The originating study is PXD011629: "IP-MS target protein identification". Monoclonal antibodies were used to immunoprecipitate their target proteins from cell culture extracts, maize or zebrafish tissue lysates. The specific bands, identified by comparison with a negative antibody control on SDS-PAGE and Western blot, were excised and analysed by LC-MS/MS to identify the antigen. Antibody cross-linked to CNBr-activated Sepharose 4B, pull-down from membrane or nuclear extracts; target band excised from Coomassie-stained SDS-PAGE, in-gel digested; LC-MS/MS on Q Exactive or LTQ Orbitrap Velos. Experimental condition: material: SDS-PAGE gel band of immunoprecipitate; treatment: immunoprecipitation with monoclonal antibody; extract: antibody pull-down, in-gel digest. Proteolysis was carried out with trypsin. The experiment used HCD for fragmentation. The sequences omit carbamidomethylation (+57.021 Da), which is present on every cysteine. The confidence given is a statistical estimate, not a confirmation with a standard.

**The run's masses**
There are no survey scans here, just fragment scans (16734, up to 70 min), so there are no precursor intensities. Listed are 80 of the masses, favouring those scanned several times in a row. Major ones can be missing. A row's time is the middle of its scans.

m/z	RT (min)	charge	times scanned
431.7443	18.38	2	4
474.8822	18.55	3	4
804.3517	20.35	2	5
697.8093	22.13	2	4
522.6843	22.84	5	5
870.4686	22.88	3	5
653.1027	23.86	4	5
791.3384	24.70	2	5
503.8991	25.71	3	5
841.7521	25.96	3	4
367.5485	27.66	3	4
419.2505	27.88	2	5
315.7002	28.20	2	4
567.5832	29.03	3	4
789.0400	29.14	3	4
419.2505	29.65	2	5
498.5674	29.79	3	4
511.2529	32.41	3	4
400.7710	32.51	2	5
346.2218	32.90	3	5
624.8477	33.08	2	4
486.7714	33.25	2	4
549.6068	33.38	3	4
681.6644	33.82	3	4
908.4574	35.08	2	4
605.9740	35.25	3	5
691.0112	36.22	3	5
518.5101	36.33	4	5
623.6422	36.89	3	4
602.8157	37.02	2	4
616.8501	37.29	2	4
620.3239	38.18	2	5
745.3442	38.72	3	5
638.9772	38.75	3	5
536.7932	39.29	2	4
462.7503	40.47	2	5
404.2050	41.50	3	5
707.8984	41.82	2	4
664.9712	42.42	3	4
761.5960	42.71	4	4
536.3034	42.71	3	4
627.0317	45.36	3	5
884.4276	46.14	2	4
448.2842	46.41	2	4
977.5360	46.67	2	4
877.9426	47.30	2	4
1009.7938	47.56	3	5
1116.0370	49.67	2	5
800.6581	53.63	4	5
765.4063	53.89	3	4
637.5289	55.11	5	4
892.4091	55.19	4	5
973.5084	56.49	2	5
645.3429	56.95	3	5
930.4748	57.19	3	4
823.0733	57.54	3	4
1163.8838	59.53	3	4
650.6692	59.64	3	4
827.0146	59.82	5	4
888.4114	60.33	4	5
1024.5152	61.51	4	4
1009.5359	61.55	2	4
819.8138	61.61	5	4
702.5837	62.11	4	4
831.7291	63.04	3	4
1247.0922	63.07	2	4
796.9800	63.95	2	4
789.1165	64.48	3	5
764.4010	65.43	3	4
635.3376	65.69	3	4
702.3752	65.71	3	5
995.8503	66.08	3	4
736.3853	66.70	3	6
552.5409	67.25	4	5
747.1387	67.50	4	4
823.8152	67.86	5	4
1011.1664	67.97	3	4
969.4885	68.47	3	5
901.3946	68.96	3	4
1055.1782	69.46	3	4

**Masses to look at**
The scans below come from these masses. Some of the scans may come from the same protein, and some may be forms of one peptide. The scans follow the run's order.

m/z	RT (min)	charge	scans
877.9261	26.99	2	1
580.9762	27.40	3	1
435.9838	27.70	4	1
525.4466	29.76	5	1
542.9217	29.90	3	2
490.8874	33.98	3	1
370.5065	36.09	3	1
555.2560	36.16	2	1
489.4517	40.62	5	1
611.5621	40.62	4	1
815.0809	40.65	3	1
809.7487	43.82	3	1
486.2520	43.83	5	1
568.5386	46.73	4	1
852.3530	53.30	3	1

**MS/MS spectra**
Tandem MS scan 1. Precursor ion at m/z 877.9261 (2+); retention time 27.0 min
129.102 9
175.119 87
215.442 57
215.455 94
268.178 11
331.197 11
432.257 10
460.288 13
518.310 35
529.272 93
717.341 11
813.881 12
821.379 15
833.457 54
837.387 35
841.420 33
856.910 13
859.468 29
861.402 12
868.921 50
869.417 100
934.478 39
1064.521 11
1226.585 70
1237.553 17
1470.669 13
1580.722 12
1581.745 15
Leading candidate: KREDYESQSNPVFR
Probability correct: 99%
Explained peaks:
175.119: y(1)
518.310: y(4)
934.478: y(8)
1226.585: y(10)
1470.669: y(12)
813.881: y(13)^2+
529.272: b(4)
821.379: b(6)
1237.553: b(10)
717.341: b(12)^2+
1580.722: b(13)
268.178: b(2)-17
868.921: p-18^2+
869.417: p-17^2+

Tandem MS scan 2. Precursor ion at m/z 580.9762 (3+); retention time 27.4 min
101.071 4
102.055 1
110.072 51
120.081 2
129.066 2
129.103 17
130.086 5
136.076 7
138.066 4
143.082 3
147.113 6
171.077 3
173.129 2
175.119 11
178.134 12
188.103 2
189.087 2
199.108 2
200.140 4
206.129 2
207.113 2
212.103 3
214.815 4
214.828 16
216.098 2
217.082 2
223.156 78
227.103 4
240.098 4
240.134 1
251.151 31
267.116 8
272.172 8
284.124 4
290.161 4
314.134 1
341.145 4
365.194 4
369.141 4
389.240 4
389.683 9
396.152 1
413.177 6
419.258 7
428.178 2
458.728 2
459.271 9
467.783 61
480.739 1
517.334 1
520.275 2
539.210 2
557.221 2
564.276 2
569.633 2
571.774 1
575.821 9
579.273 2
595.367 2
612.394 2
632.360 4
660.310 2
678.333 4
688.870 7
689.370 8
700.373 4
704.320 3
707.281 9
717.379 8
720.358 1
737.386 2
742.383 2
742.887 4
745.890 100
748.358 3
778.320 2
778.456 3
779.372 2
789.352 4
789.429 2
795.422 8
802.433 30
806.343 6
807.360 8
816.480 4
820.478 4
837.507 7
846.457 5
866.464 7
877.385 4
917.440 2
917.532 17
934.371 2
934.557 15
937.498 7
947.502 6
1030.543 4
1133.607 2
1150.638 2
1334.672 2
Leading candidate: HIGGPESEPPQALRPR
Probability correct: 99%
Explained peaks:
175.119: y(1)
272.172: y(2)
612.394: y(5)
837.507: y(7)
419.258: y(7)^2+
934.557: y(8)
467.783: y(8)^2+
1150.638: y(10)
575.821: y(10)^2+
688.870: y(12)^2+
717.379: y(13)^2+
745.890: y(14)^2+
802.433: y(15)^2+
251.151: b(2)
365.194: b(4)
807.360: b(8)
206.129: y(3)-17^2+
595.367: y(5)-17
820.478: y(7)-17
917.532: y(8)-17
459.271: y(8)-17^2+
1133.607: y(10)-17
290.161: b(3)-18
660.310: b(7)-18
789.352: b(8)-18
223.156: a(2)
779.372: a(8)
189.087: ES-28 internal
199.108: PE-28 internal
212.103: GGP internal
217.082: ES internal
227.103: PE internal
284.124: GPE internal
314.134: PES internal
341.145: GGPE internal
101.071: imm(Q)
102.055: imm(E)
110.072: imm(H)
689.370: y(12)^2+ isotope

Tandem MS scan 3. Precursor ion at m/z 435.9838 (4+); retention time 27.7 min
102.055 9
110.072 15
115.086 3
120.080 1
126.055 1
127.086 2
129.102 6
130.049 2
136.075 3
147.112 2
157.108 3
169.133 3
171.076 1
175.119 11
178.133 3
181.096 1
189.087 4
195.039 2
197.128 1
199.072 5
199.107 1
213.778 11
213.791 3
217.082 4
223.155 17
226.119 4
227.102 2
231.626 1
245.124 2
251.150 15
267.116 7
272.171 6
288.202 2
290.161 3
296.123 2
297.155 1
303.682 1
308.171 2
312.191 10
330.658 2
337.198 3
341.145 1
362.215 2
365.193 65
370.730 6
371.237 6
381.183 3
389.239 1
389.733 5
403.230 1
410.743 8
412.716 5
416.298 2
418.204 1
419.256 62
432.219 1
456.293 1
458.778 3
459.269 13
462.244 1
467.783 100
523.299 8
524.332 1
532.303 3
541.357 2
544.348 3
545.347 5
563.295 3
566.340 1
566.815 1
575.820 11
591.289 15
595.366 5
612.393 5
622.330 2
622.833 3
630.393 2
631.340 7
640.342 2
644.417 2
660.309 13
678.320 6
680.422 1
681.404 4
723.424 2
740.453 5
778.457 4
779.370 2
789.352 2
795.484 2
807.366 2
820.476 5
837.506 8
The same neutral mass as scan 2, at another charge and at about the same time. Shared peaks include that scan's b(8), y(1), y(2), y(5), y(7), y(7)^2+, y(8)^2+ and y(10)^2+.
Leading candidate: HIGGPESEPPQALRPR
Probability correct: 99%
Explained peaks:
175.119: y(1)
272.171: y(2)
541.357: y(4)
612.393: y(5)
740.453: y(6)
370.730: y(6)^2+
837.506: y(7)
419.256: y(7)^2+
467.783: y(8)^2+
312.191: y(8)^3+
532.303: y(9)^2+
575.820: y(10)^2+
640.342: y(11)^2+
251.150: b(2)
308.171: b(3)
365.193: b(4)
462.244: b(5)
231.626: b(5)^2+
591.289: b(6)
678.320: b(7)
807.366: b(8)
157.108: y(1)-18
524.332: y(4)-17
595.366: y(5)-17
723.424: y(6)-17
362.215: y(6)-17^2+
820.476: y(7)-17
410.743: y(7)-17^2+
459.269: y(8)-17^2+
523.299: y(9)-18^2+
566.815: y(10)-18^2+
631.340: y(11)-18^2+
290.161: b(3)-18
660.309: b(7)-18
330.658: b(7)-18^2+
789.352: b(8)-18
223.155: a(2)
337.198: a(4)
563.295: a(6)
779.370: a(8)
189.087: ES-28 internal
199.072: ES-18 internal
199.107: PE-28 internal
217.082: ES internal
226.119: PQ internal
227.102: PE internal
297.155: PQA internal
341.145: GGPE internal
566.340: PQALR internal
102.055: imm(E)
110.072: imm(H)

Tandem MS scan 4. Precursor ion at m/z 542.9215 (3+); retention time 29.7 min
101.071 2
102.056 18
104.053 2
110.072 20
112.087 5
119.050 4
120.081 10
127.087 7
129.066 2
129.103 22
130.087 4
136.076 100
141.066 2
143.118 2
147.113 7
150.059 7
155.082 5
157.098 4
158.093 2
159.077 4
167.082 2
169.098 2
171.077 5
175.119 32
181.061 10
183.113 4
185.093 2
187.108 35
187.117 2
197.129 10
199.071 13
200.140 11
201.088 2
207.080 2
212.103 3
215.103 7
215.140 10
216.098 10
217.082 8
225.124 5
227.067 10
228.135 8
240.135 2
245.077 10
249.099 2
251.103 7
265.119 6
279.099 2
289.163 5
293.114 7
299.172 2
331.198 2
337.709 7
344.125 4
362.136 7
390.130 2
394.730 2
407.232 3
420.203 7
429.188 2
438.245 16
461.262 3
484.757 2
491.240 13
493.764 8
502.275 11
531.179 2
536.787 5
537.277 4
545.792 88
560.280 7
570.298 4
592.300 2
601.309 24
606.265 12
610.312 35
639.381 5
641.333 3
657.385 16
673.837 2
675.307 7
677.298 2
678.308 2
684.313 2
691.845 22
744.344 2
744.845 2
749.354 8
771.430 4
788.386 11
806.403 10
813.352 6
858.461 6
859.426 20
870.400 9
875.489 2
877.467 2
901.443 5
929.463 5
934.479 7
Leading candidate: EDYESQSNPVFRR
Probability correct: 99%
Explained peaks:
175.119: y(1)
337.709: y(5)^2+
394.730: y(6)^2+
875.489: y(7)
438.245: y(7)^2+
502.275: y(8)^2+
545.792: y(9)^2+
610.312: y(10)^2+
691.845: y(11)^2+
749.354: y(12)^2+
245.077: b(2)
158.093: y(1)-17
461.262: y(3)-17
657.385: y(5)-17
771.430: y(6)-17
858.461: y(7)-17
493.764: y(8)-17^2+
536.787: y(9)-18^2+
537.277: y(9)-17^2+
601.309: y(10)-18^2+
227.067: b(2)-18
390.130: b(3)-18
102.056: a(1)
217.082: a(2)
197.129: PV internal
212.103: NP internal
216.098: SQ internal
251.103: DY-28 internal
265.119: YE-28 internal
279.099: DY internal
293.114: YE internal
101.071: imm(Q)
112.087: imm(R-17)
120.081: imm(F)
136.076: imm(Y)
Likely co-fragmented peptide: DVDNAYM[Oxidation]IK [z=2] - y(1) 147.113, b(2) 215.103, y(3) 407.232, y(4) 570.298, y(5) 641.333, y(7) 870.400

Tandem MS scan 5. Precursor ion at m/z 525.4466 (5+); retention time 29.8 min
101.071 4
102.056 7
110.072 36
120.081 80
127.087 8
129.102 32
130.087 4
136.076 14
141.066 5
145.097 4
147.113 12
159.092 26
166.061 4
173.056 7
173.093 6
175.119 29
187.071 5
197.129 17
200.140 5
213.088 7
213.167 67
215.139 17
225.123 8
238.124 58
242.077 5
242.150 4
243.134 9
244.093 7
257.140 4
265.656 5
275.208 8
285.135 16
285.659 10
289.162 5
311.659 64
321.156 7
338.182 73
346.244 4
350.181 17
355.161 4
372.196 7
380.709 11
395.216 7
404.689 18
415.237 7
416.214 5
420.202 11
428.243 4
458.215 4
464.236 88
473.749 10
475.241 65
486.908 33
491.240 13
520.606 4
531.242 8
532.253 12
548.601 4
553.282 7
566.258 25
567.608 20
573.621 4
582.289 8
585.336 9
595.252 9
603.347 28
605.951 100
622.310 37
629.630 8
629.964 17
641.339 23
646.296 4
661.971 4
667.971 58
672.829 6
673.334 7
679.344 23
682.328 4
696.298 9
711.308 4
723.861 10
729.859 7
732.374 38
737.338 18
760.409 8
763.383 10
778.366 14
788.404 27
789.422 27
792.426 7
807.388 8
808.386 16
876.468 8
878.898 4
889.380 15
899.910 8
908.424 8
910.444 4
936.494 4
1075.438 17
Leading candidate: RRQEEIDYRPDGGAGDADFHYR
Probability correct: 99%
Explained peaks:
175.119: y(1)
338.182: y(2)
475.241: y(3)
238.124: y(3)^2+
622.310: y(4)
311.659: y(4)^2+
737.338: y(5)
404.689: y(6)^2+
566.258: y(15)^3+
285.659: b(4)^2+
350.181: b(5)^2+
464.236: b(7)^2+
416.214: b(9)^3+
729.859: b(11)^2+
486.908: b(11)^3+
548.601: b(14)^3+
567.608: b(15)^3+
908.424: b(16)^2+
605.951: b(16)^3+
629.630: b(17)^3+
667.971: b(18)^3+
321.156: y(2)-17
458.215: y(3)-17
553.282: b(4)-17
682.328: b(5)-17
910.444: b(7)-17
778.366: b(13)-17^2+
899.910: b(16)-17^2+
173.056: DG internal
187.071: DA internal
213.088: PD internal
215.139: EI-28 internal
225.123: EI-18 internal
243.134: EI internal
244.093: AGD internal
257.140: FH-28 internal
285.135: FH internal
532.253: DYRP internal
101.071: imm(Q)
102.056: imm(E)
110.072: imm(H)
120.081: imm(F)
136.076: imm(Y)
629.964: b(17)^3+ isotope

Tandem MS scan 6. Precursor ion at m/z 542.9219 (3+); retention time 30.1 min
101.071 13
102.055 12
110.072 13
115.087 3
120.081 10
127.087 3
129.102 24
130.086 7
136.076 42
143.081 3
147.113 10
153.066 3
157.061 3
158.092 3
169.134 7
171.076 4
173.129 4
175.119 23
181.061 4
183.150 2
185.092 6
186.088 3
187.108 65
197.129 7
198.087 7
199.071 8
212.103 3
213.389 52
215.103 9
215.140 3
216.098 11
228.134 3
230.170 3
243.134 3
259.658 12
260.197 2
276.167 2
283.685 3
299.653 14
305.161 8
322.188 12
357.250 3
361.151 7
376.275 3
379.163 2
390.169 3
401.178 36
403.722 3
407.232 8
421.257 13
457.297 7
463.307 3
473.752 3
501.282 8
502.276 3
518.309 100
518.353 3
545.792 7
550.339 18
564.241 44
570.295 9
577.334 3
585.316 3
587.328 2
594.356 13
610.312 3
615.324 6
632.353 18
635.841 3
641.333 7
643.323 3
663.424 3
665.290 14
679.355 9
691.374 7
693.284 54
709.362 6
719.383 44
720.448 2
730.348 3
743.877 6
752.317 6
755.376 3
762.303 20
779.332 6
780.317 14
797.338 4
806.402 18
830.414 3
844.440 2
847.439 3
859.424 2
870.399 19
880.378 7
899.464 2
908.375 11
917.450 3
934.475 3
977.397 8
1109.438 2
Relative to scan 1, this peptide measures about 128.09 Da lighter. Recurring here: scan 1's y(1), y(4) and y(8). Shifted by that mass: scan 1's b(4) to 401.178 (b(3) here), b(6) to 693.284 (b(5) here).
Leading candidate: REDYESQSNPVFR
Probability correct: 99%
Explained peaks:
175.119: y(1)
322.188: y(2)
421.257: y(3)
518.309: y(4)
259.658: y(4)^2+
632.353: y(5)
719.383: y(6)
847.439: y(7)
934.475: y(8)
401.178: b(3)
564.241: b(4)
693.284: b(5)
780.317: b(6)
908.375: b(7)
158.092: y(1)-17
305.161: y(2)-17
501.282: y(4)-17
615.324: y(5)-17
830.414: y(7)-17
917.450: y(8)-17
762.303: b(6)-18
977.397: b(8)-18
665.290: a(5)
752.317: a(6)
880.378: a(7)
169.134: PV-28 internal
197.129: PV internal
198.087: SQ-18 internal
212.103: NP internal
216.098: SQ internal
101.071: imm(Q)
102.055: imm(E)
120.081: imm(F)
136.076: imm(Y)

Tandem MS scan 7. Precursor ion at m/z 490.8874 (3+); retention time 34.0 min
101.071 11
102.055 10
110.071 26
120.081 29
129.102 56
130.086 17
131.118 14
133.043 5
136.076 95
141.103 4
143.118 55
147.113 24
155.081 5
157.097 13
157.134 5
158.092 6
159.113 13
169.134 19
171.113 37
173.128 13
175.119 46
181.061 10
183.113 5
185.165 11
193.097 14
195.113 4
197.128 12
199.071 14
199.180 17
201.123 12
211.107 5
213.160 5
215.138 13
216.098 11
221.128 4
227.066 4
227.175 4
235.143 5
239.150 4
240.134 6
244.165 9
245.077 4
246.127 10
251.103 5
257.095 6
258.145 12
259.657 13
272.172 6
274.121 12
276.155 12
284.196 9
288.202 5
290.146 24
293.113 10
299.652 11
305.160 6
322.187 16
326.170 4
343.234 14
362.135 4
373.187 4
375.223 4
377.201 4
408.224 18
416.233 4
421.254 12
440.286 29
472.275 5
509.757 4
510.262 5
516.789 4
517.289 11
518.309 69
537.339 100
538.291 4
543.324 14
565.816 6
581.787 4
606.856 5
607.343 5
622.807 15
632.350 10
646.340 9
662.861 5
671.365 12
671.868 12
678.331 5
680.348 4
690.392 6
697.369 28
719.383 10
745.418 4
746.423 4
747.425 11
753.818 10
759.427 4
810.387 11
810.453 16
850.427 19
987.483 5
Compared with scan 4, the neutral mass is about 156.10 Da lighter. Recurring here: that scan's b(2) and y(1). Shifted by that mass, divided by the ion's charge: that scan's y(5)^2+ to 259.657 (y(4)^2+ here), y(7) to 719.383 (y(6) here).
Leading candidate: EDYESQSNPVFR
Probability correct: 99%
Explained peaks:
175.119: y(1)
322.187: y(2)
421.254: y(3)
518.309: y(4)
259.657: y(4)^2+
632.350: y(5)
719.383: y(6)
245.077: b(2)
158.092: y(1)-17
305.160: y(2)-17
227.066: b(2)-18
102.055: a(1)
101.071: imm(Q)
120.081: imm(F)
136.076: imm(Y)
Likely co-fragmented peptide: AVLCPPPVK [z=2] - y(1) 147.113, b(2) 171.113, b(3) 284.196, y(3) 343.234, y(4) 440.286, y(5) 537.339, y(6) 697.369, y(7) 810.453

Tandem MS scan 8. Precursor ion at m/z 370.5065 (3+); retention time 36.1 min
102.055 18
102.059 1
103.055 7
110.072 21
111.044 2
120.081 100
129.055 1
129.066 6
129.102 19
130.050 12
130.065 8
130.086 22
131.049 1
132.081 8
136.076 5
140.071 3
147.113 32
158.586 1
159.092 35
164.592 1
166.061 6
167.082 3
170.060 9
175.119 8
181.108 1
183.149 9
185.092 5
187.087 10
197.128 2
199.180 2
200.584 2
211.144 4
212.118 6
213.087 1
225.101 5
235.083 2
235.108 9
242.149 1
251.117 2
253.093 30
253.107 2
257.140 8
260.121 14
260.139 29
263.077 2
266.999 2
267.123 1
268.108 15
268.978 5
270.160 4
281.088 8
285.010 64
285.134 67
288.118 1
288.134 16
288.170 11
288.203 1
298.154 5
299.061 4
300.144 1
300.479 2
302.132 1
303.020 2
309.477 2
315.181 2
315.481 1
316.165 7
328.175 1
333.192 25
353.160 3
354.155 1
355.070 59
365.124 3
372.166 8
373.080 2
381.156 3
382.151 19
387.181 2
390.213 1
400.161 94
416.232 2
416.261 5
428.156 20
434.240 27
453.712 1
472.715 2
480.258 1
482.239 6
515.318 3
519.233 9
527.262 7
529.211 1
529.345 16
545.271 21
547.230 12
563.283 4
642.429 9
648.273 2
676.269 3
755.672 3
Leading candidate: FHDFETWK
Probability correct: 99%
Explained peaks:
147.113: y(1)
333.192: y(2)
434.240: y(3)
563.283: y(4)
285.134: b(2)
400.161: b(3)
200.584: b(3)^2+
547.230: b(4)
676.269: b(5)
129.102: y(1)-18
130.086: y(1)-17
315.181: y(2)-18
316.165: y(2)-17
158.586: y(2)-17^2+
416.232: y(3)-18
545.271: y(4)-18
472.715: y(7)-18^2+
267.123: b(2)-18
382.151: b(3)-18
257.140: a(2)
372.166: a(3)
519.233: a(4)
648.273: a(5)
253.093: HD internal
260.139: TW-28 internal
288.134: TW internal
102.055: imm(E)
110.072: imm(H)
120.081: imm(F)
159.092: imm(W)

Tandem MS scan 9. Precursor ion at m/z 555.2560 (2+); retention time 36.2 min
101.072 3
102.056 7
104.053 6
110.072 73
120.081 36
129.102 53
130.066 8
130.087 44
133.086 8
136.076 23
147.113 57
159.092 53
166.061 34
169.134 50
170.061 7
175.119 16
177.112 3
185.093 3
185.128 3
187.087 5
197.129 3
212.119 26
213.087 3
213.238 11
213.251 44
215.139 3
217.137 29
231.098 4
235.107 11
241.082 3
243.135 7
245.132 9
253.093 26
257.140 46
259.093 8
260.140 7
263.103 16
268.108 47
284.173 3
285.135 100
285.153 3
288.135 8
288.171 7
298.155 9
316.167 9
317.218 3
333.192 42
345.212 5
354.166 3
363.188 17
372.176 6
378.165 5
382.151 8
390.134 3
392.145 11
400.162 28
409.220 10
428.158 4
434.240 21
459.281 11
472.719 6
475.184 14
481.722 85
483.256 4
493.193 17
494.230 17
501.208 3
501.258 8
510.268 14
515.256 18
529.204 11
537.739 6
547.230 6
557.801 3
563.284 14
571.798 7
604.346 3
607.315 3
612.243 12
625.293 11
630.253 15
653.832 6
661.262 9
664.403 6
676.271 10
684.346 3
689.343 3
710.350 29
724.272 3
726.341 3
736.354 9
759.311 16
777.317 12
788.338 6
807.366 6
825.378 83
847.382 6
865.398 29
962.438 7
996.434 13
The same neutral mass as scan 8, in a different charge state and at about the same time. Shared peaks include that scan's b(2), b(3), b(4), b(5), y(1), y(2), y(3) and y(4).
Leading candidate: FHDFETWK
Probability correct: 99%
Explained peaks:
147.113: y(1)
333.192: y(2)
434.240: y(3)
563.284: y(4)
710.350: y(5)
825.378: y(6)
962.438: y(7)
481.722: y(7)^2+
285.135: b(2)
400.162: b(3)
547.230: b(4)
676.271: b(5)
777.317: b(6)
129.102: y(1)-18
130.087: y(1)-17
316.167: y(2)-17
807.366: y(6)-18
472.719: y(7)-18^2+
382.151: b(3)-18
759.311: b(6)-18
257.140: a(2)
213.087: ET-18 internal
231.098: ET internal
235.107: DF-28 internal
253.093: HD internal
260.140: TW-28 internal
263.103: DF internal
288.135: TW internal
378.165: FET internal
392.145: DFE internal
493.193: DFET internal
529.204: HDFE internal
102.056: imm(E)
110.072: imm(H)
120.081: imm(F)
159.092: imm(W)
Likely co-fragmented peptide: KRHEM[Oxidation]PPHIYAITDTAYR [z=4] - y(1) 175.119, y(3) 409.220, y(4) 510.268, y(5) 625.293, y(6) 726.341

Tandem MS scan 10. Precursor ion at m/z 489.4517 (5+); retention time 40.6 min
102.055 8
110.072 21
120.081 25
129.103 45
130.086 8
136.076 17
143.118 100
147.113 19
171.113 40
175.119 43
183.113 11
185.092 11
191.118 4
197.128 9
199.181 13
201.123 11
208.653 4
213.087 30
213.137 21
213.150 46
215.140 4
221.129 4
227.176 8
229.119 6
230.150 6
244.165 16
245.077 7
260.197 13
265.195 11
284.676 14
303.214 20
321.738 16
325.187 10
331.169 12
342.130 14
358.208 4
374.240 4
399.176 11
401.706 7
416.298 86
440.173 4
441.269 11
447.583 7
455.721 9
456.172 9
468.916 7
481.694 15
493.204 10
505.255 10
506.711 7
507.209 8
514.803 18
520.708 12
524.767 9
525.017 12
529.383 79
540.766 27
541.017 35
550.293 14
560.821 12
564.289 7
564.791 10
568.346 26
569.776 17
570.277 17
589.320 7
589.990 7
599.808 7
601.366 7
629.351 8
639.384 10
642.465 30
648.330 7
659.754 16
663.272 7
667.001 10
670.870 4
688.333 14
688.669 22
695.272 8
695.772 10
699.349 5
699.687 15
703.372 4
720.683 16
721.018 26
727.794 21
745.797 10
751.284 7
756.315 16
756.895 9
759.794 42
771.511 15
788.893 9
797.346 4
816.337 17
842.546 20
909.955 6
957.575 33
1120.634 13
Leading candidate: LGLPDENKGDM[Oxidation]HYDAEIILKR
Probability correct: 99%
Explained peaks:
175.119: y(1)
303.214: y(2)
416.298: y(3)
208.653: y(3)^2+
529.383: y(4)
265.195: y(4)^2+
642.465: y(5)
321.738: y(5)^2+
771.511: y(6)
842.546: y(7)
957.575: y(8)
1120.634: y(9)
560.821: y(9)^2+
629.351: y(10)^2+
468.916: y(11)^3+
788.893: y(13)^2+
909.955: y(15)^2+
688.333: y(17)^3+
720.683: y(18)^3+
171.113: b(2)
756.895: y(13)-64^2+
143.118: a(2)
342.130: PDE internal
456.172: PDEN internal
102.055: imm(E)
110.072: imm(H)
136.076: imm(Y)
688.669: y(17)^3+ isotope
721.018: y(18)^3+ isotope

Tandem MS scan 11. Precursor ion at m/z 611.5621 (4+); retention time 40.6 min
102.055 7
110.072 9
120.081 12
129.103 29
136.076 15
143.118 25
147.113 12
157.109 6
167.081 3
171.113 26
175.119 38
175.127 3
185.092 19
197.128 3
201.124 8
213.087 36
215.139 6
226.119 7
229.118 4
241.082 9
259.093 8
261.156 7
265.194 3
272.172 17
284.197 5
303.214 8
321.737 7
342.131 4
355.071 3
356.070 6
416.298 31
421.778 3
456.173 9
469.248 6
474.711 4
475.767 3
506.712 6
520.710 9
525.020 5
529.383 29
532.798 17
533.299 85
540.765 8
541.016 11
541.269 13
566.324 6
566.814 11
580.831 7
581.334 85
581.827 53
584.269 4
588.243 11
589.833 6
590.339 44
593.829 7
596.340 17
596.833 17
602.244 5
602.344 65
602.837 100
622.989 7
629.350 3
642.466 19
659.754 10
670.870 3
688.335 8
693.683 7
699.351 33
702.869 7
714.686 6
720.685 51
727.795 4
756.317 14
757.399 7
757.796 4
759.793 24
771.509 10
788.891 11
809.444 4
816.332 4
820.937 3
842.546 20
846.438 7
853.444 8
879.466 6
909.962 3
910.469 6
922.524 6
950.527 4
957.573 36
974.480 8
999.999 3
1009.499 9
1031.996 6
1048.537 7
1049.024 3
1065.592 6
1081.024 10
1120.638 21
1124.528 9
Same neutral mass as scan 10, at another charge and at about the same time. Shared peaks include that scan's y(7), y(8), y(9), y(10)^2+, y(13)^2+, y(15)^2+, y(17)^3+ and y(18)^3+.
Leading candidate: LGLPDENKGDM[Oxidation]HYDAEIILKR
Probability correct: 99%
Explained peaks:
175.119: y(1)
303.214: y(2)
416.298: y(3)
529.383: y(4)
265.194: y(4)^2+
642.466: y(5)
321.737: y(5)^2+
771.509: y(6)
842.546: y(7)
421.778: y(7)^2+
957.573: y(8)
1120.638: y(9)
629.350: y(10)^2+
702.869: y(11)^2+
788.891: y(13)^2+
909.962: y(15)^2+
974.480: y(16)^2+
1031.996: y(17)^2+
688.335: y(17)^3+
720.685: y(18)^3+
540.765: y(18)^4+
171.113: b(2)
284.197: b(3)
157.109: y(1)-18
670.870: y(11)-64^2+
999.999: y(17)-64^2+
143.118: a(2)
342.131: PDE internal
456.173: PDEN internal
584.269: PDENK internal
102.055: imm(E)
110.072: imm(H)
136.076: imm(Y)
541.016: y(18)^4+ isotope
541.269: y(18)^4+ 2nd isotope
910.469: y(15)^2+ isotope

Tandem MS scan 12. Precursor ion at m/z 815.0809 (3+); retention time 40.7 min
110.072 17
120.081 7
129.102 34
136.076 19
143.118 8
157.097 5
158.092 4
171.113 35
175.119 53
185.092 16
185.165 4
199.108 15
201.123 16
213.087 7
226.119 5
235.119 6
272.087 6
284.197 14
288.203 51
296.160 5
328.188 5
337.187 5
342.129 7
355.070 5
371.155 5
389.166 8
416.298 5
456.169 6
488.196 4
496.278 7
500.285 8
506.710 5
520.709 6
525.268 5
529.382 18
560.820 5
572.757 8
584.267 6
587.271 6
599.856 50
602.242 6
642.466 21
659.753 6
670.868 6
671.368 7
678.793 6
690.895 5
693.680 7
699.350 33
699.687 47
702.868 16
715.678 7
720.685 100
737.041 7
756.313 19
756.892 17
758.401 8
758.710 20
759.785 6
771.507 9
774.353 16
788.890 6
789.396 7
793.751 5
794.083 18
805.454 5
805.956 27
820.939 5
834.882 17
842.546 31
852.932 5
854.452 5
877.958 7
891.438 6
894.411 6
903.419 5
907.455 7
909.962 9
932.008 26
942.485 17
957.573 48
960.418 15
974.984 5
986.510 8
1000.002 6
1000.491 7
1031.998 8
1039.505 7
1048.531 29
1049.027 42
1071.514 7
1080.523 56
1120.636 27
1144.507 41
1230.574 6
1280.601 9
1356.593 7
The same neutral mass as scan 10, in a different charge state and at about the same time. The peaks in common include scan 10's y(6), y(7), y(8), y(9), y(9)^2+, y(13)^2+, y(15)^2+ and y(18)^3+.
Leading candidate: LGLPDENKGDM[Oxidation]HYDAEIILKR
Probability correct: 99%
Explained peaks:
175.119: y(1)
416.298: y(3)
529.382: y(4)
642.466: y(5)
771.507: y(6)
842.546: y(7)
957.573: y(8)
1120.636: y(9)
560.820: y(9)^2+
702.868: y(11)^2+
788.890: y(13)^2+
909.962: y(15)^2+
1031.998: y(17)^2+
1080.523: y(18)^2+
720.685: y(18)^3+
171.113: b(2)
284.197: b(3)
496.278: b(5)
1039.505: b(10)
158.092: y(1)-17
670.868: y(11)-64^2+
756.892: y(13)-64^2+
877.958: y(15)-64^2+
1000.002: y(17)-64^2+
1071.514: y(18)-18^2+
907.455: b(9)-17
143.118: a(2)
793.751: p-64^3+
342.129: PDE internal
456.169: PDEN internal
584.267: PDENK internal
110.072: imm(H)
136.076: imm(Y)
671.368: y(11)-64^2+ isotope
789.396: y(13)^2+ isotope
Likely co-fragmented peptide: TPSSDVLVFDYTKHPSKPDPSGECNPDLR [z=4] - b(2) 199.108, y(2) 288.203, b(5) 488.196, y(4) 500.285, b(6) 587.271, y(6) 774.353, y(8) 960.418, y(10) 1144.507, y(12) 1356.593

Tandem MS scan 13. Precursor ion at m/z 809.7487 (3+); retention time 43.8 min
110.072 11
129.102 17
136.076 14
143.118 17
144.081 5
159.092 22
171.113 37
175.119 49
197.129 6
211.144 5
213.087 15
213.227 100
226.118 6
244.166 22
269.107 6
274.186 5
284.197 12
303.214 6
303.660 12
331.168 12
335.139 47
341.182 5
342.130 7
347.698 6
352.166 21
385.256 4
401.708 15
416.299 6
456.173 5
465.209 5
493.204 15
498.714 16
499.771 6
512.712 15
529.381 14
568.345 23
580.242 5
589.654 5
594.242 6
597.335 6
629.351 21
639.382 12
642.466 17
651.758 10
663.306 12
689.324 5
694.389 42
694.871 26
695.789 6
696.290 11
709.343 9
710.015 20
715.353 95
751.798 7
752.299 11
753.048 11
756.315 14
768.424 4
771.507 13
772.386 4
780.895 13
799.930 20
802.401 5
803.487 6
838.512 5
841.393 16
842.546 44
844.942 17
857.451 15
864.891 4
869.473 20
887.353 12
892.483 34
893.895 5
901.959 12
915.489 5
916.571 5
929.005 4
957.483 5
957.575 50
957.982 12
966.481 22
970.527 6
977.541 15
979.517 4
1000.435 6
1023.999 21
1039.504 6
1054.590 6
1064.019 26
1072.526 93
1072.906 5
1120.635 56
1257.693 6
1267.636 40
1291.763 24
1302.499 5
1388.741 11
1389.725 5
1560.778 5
Compared with scan 11, this peptide measures about 16.00 Da lighter. The peaks in common include scan 11's y(3), y(4), y(5), y(6), y(7), y(8), y(9) and y(10)^2+. Moved by the same mass, divided by the ion's charge: that scan's y(11)^2+ to 694.871, y(13)^2+ to 780.895, y(15)^2+ to 901.959, y(16)^2+ to 966.481, y(17)^2+ to 1023.999.
Leading candidate: LGLPDENKGDMHYDAEIILKR
Probability correct: 99%
Explained peaks:
175.119: y(1)
303.214: y(2)
416.299: y(3)
529.381: y(4)
642.466: y(5)
771.507: y(6)
842.546: y(7)
957.575: y(8)
1120.635: y(9)
1257.693: y(10)
629.351: y(10)^2+
1388.741: y(11)
694.871: y(11)^2+
1560.778: y(13)
780.895: y(13)^2+
844.942: y(14)^2+
901.959: y(15)^2+
966.481: y(16)^2+
1023.999: y(17)^2+
1072.526: y(18)^2+
715.353: y(18)^3+
753.048: y(19)^3+
171.113: b(2)
284.197: b(3)
1039.504: b(10)
772.386: y(13)-17^2+
957.483: y(16)-18^2+
1064.019: y(18)-17^2+
143.118: a(2)
342.130: PDE internal
456.173: PDEN internal
110.072: imm(H)
136.076: imm(Y)

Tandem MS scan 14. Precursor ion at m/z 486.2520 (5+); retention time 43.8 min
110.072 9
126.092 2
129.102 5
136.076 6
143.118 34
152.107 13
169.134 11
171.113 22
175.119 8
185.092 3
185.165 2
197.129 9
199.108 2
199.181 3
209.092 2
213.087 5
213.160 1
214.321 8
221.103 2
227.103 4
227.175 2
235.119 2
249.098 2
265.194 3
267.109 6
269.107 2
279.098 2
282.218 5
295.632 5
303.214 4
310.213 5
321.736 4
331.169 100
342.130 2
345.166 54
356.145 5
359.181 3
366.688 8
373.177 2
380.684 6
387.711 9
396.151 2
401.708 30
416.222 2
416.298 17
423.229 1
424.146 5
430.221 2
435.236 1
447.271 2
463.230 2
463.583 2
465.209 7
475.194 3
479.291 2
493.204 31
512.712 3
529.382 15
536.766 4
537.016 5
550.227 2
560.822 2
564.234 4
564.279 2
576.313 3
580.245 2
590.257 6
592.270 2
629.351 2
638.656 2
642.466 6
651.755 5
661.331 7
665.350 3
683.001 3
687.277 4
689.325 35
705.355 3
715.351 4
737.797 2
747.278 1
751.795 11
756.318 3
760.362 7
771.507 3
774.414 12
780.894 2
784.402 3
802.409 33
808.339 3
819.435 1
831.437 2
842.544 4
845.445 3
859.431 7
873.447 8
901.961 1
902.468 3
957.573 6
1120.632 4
Same neutral mass as scan 13, at another charge and at about the same time. Recurring here: that scan's y(6), y(7), y(8), y(9), y(10)^2+, y(13)^2+, y(15)^2+ and y(18)^3+.
Leading candidate: LGLPDENKGDMHYDAEIILKR
Probability correct: 99%
Explained peaks:
175.119: y(1)
303.214: y(2)
416.298: y(3)
529.382: y(4)
265.194: y(4)^2+
642.466: y(5)
321.736: y(5)^2+
771.507: y(6)
842.544: y(7)
957.573: y(8)
479.291: y(8)^2+
1120.632: y(9)
560.822: y(9)^2+
629.351: y(10)^2+
463.583: y(11)^3+
780.894: y(13)^2+
901.961: y(15)^2+
683.001: y(17)^3+
715.351: y(18)^3+
171.113: b(2)
143.118: a(2)
342.130: PDE internal
110.072: imm(H)
136.076: imm(Y)
902.468: y(15)^2+ isotope

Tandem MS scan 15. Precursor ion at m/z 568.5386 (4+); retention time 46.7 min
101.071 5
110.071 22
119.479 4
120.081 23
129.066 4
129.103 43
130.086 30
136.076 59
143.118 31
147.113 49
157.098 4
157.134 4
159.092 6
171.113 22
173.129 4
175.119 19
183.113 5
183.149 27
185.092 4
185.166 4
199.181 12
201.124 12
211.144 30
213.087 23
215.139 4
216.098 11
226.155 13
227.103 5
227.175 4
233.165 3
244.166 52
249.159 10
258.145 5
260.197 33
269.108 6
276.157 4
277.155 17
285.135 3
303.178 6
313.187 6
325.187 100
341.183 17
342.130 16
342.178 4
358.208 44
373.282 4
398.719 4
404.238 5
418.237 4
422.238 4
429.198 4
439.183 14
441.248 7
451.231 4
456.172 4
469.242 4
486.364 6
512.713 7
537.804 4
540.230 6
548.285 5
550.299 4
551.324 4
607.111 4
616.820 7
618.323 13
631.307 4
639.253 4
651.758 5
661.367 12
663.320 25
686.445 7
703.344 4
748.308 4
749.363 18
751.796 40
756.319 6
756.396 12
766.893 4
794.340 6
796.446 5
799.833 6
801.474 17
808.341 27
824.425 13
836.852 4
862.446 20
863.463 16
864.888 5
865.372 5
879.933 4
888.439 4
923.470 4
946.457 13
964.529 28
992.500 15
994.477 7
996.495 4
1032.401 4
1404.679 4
Relative to scan 14, this peptide measures about 156.10 Da lighter. Recurring here: scan 14's b(2). Moved by the same mass: that scan's y(2) to 147.113 (y(1) here), y(3) to 260.197 (y(2) here), y(4) to 373.282 (y(3) here), y(5) to 486.364 (y(4) here), y(7) to 686.445 (y(6) here).
Leading candidate: LGLPDENKGDMHYDAEIILK
Probability correct: 99%
Explained peaks:
147.113: y(1)
260.197: y(2)
373.282: y(3)
486.364: y(4)
686.445: y(6)
801.474: y(7)
964.529: y(8)
616.820: y(10)^2+
1404.679: y(12)
766.893: y(13)^2+
888.439: y(15)^2+
994.477: y(17)^2+
663.320: y(17)^3+
171.113: b(2)
129.103: y(1)-18
130.086: y(1)-17
143.118: a(2)
342.130: PDE internal
429.198: DAEI internal
456.172: PDEN internal
110.071: imm(H)
136.076: imm(Y)

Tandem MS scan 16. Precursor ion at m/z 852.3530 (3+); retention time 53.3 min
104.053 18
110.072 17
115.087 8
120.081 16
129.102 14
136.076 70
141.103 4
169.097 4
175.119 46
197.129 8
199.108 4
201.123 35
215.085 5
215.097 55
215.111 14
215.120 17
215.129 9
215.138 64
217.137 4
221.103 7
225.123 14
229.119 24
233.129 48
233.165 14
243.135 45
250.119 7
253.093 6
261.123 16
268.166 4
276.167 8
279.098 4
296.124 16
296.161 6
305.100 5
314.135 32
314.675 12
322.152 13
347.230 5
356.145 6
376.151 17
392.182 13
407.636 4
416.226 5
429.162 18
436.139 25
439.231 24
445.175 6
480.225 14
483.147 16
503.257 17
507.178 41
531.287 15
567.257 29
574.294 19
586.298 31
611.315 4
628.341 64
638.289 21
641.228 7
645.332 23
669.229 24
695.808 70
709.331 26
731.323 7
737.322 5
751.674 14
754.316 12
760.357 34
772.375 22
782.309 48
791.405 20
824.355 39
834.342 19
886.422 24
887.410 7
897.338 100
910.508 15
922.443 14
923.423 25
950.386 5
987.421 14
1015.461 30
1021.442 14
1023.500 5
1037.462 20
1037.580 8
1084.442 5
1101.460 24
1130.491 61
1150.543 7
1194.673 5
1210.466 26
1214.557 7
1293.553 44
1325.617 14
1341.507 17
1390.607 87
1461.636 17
Leading candidate: HDDDWIDPTDMLNYDAASGTM[Oxidation]R
Probability correct: 99%
Explained peaks:
175.119: y(1)
322.152: y(2)
480.225: y(4)
567.257: y(5)
638.289: y(6)
709.331: y(7)
824.355: y(8)
987.421: y(9)
1101.460: y(10)
1214.557: y(11)
253.093: b(2)
483.147: b(4)
669.229: b(5)
782.309: b(6)
897.338: b(7)
1210.466: b(10)
1341.507: b(11)
416.226: y(4)-64
503.257: y(5)-64
574.294: y(6)-64
645.332: y(7)-64
760.357: y(8)-64
923.423: y(9)-64
1037.462: y(10)-64
1084.442: y(10)-17
1150.543: y(11)-64
950.386: b(16)-18^2+
641.228: a(5)
754.316: a(6)
296.124: DPT-18 internal
314.135: DPT internal
429.162: DPTD internal
445.175: PTDM internal
104.053: imm(M)
110.072: imm(H)
136.076: imm(Y)

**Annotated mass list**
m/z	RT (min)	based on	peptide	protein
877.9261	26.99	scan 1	KREDYESQSNPVFR	CLCC1
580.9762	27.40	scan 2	HIGGPESEPPQALRPR	CLCC1
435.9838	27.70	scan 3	HIGGPESEPPQALRPR	CLCC1
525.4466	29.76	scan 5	RRQEEIDYRPDGGAGDADFHYR	CLCC1
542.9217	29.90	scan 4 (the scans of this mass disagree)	EDYESQSNPVFRR	CLCC1
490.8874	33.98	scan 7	EDYESQSNPVFR	CLCC1
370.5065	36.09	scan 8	FHDFETWK	CLCC1
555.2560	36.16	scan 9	FHDFETWK	CLCC1
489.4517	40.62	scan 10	LGLPDENKGDM[Oxidation]HYDAEIILKR	CLCC1
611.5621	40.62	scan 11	LGLPDENKGDM[Oxidation]HYDAEIILKR	CLCC1
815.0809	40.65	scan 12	LGLPDENKGDM[Oxidation]HYDAEIILKR	CLCC1
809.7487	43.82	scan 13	LGLPDENKGDMHYDAEIILKR	CLCC1
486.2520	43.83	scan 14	LGLPDENKGDMHYDAEIILKR	CLCC1
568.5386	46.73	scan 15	LGLPDENKGDMHYDAEIILK	CLCC1
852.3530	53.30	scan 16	HDDDWIDPTDMLNYDAASGTM[Oxidation]R	CLCC1

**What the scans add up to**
- Scans 1, 2, 3, 4, 5, 6, 7, 8, 9, 10, 11, 12, 13, 14, 15 and 16: 10 peptides of Chloride channel CLIC-like protein 1 (CLCC1, Q96S66, Homo sapiens). These scans cover residues 19-40, 85-99, 111-131, 164-171, 362-377 and 380-401 of its 551 residues.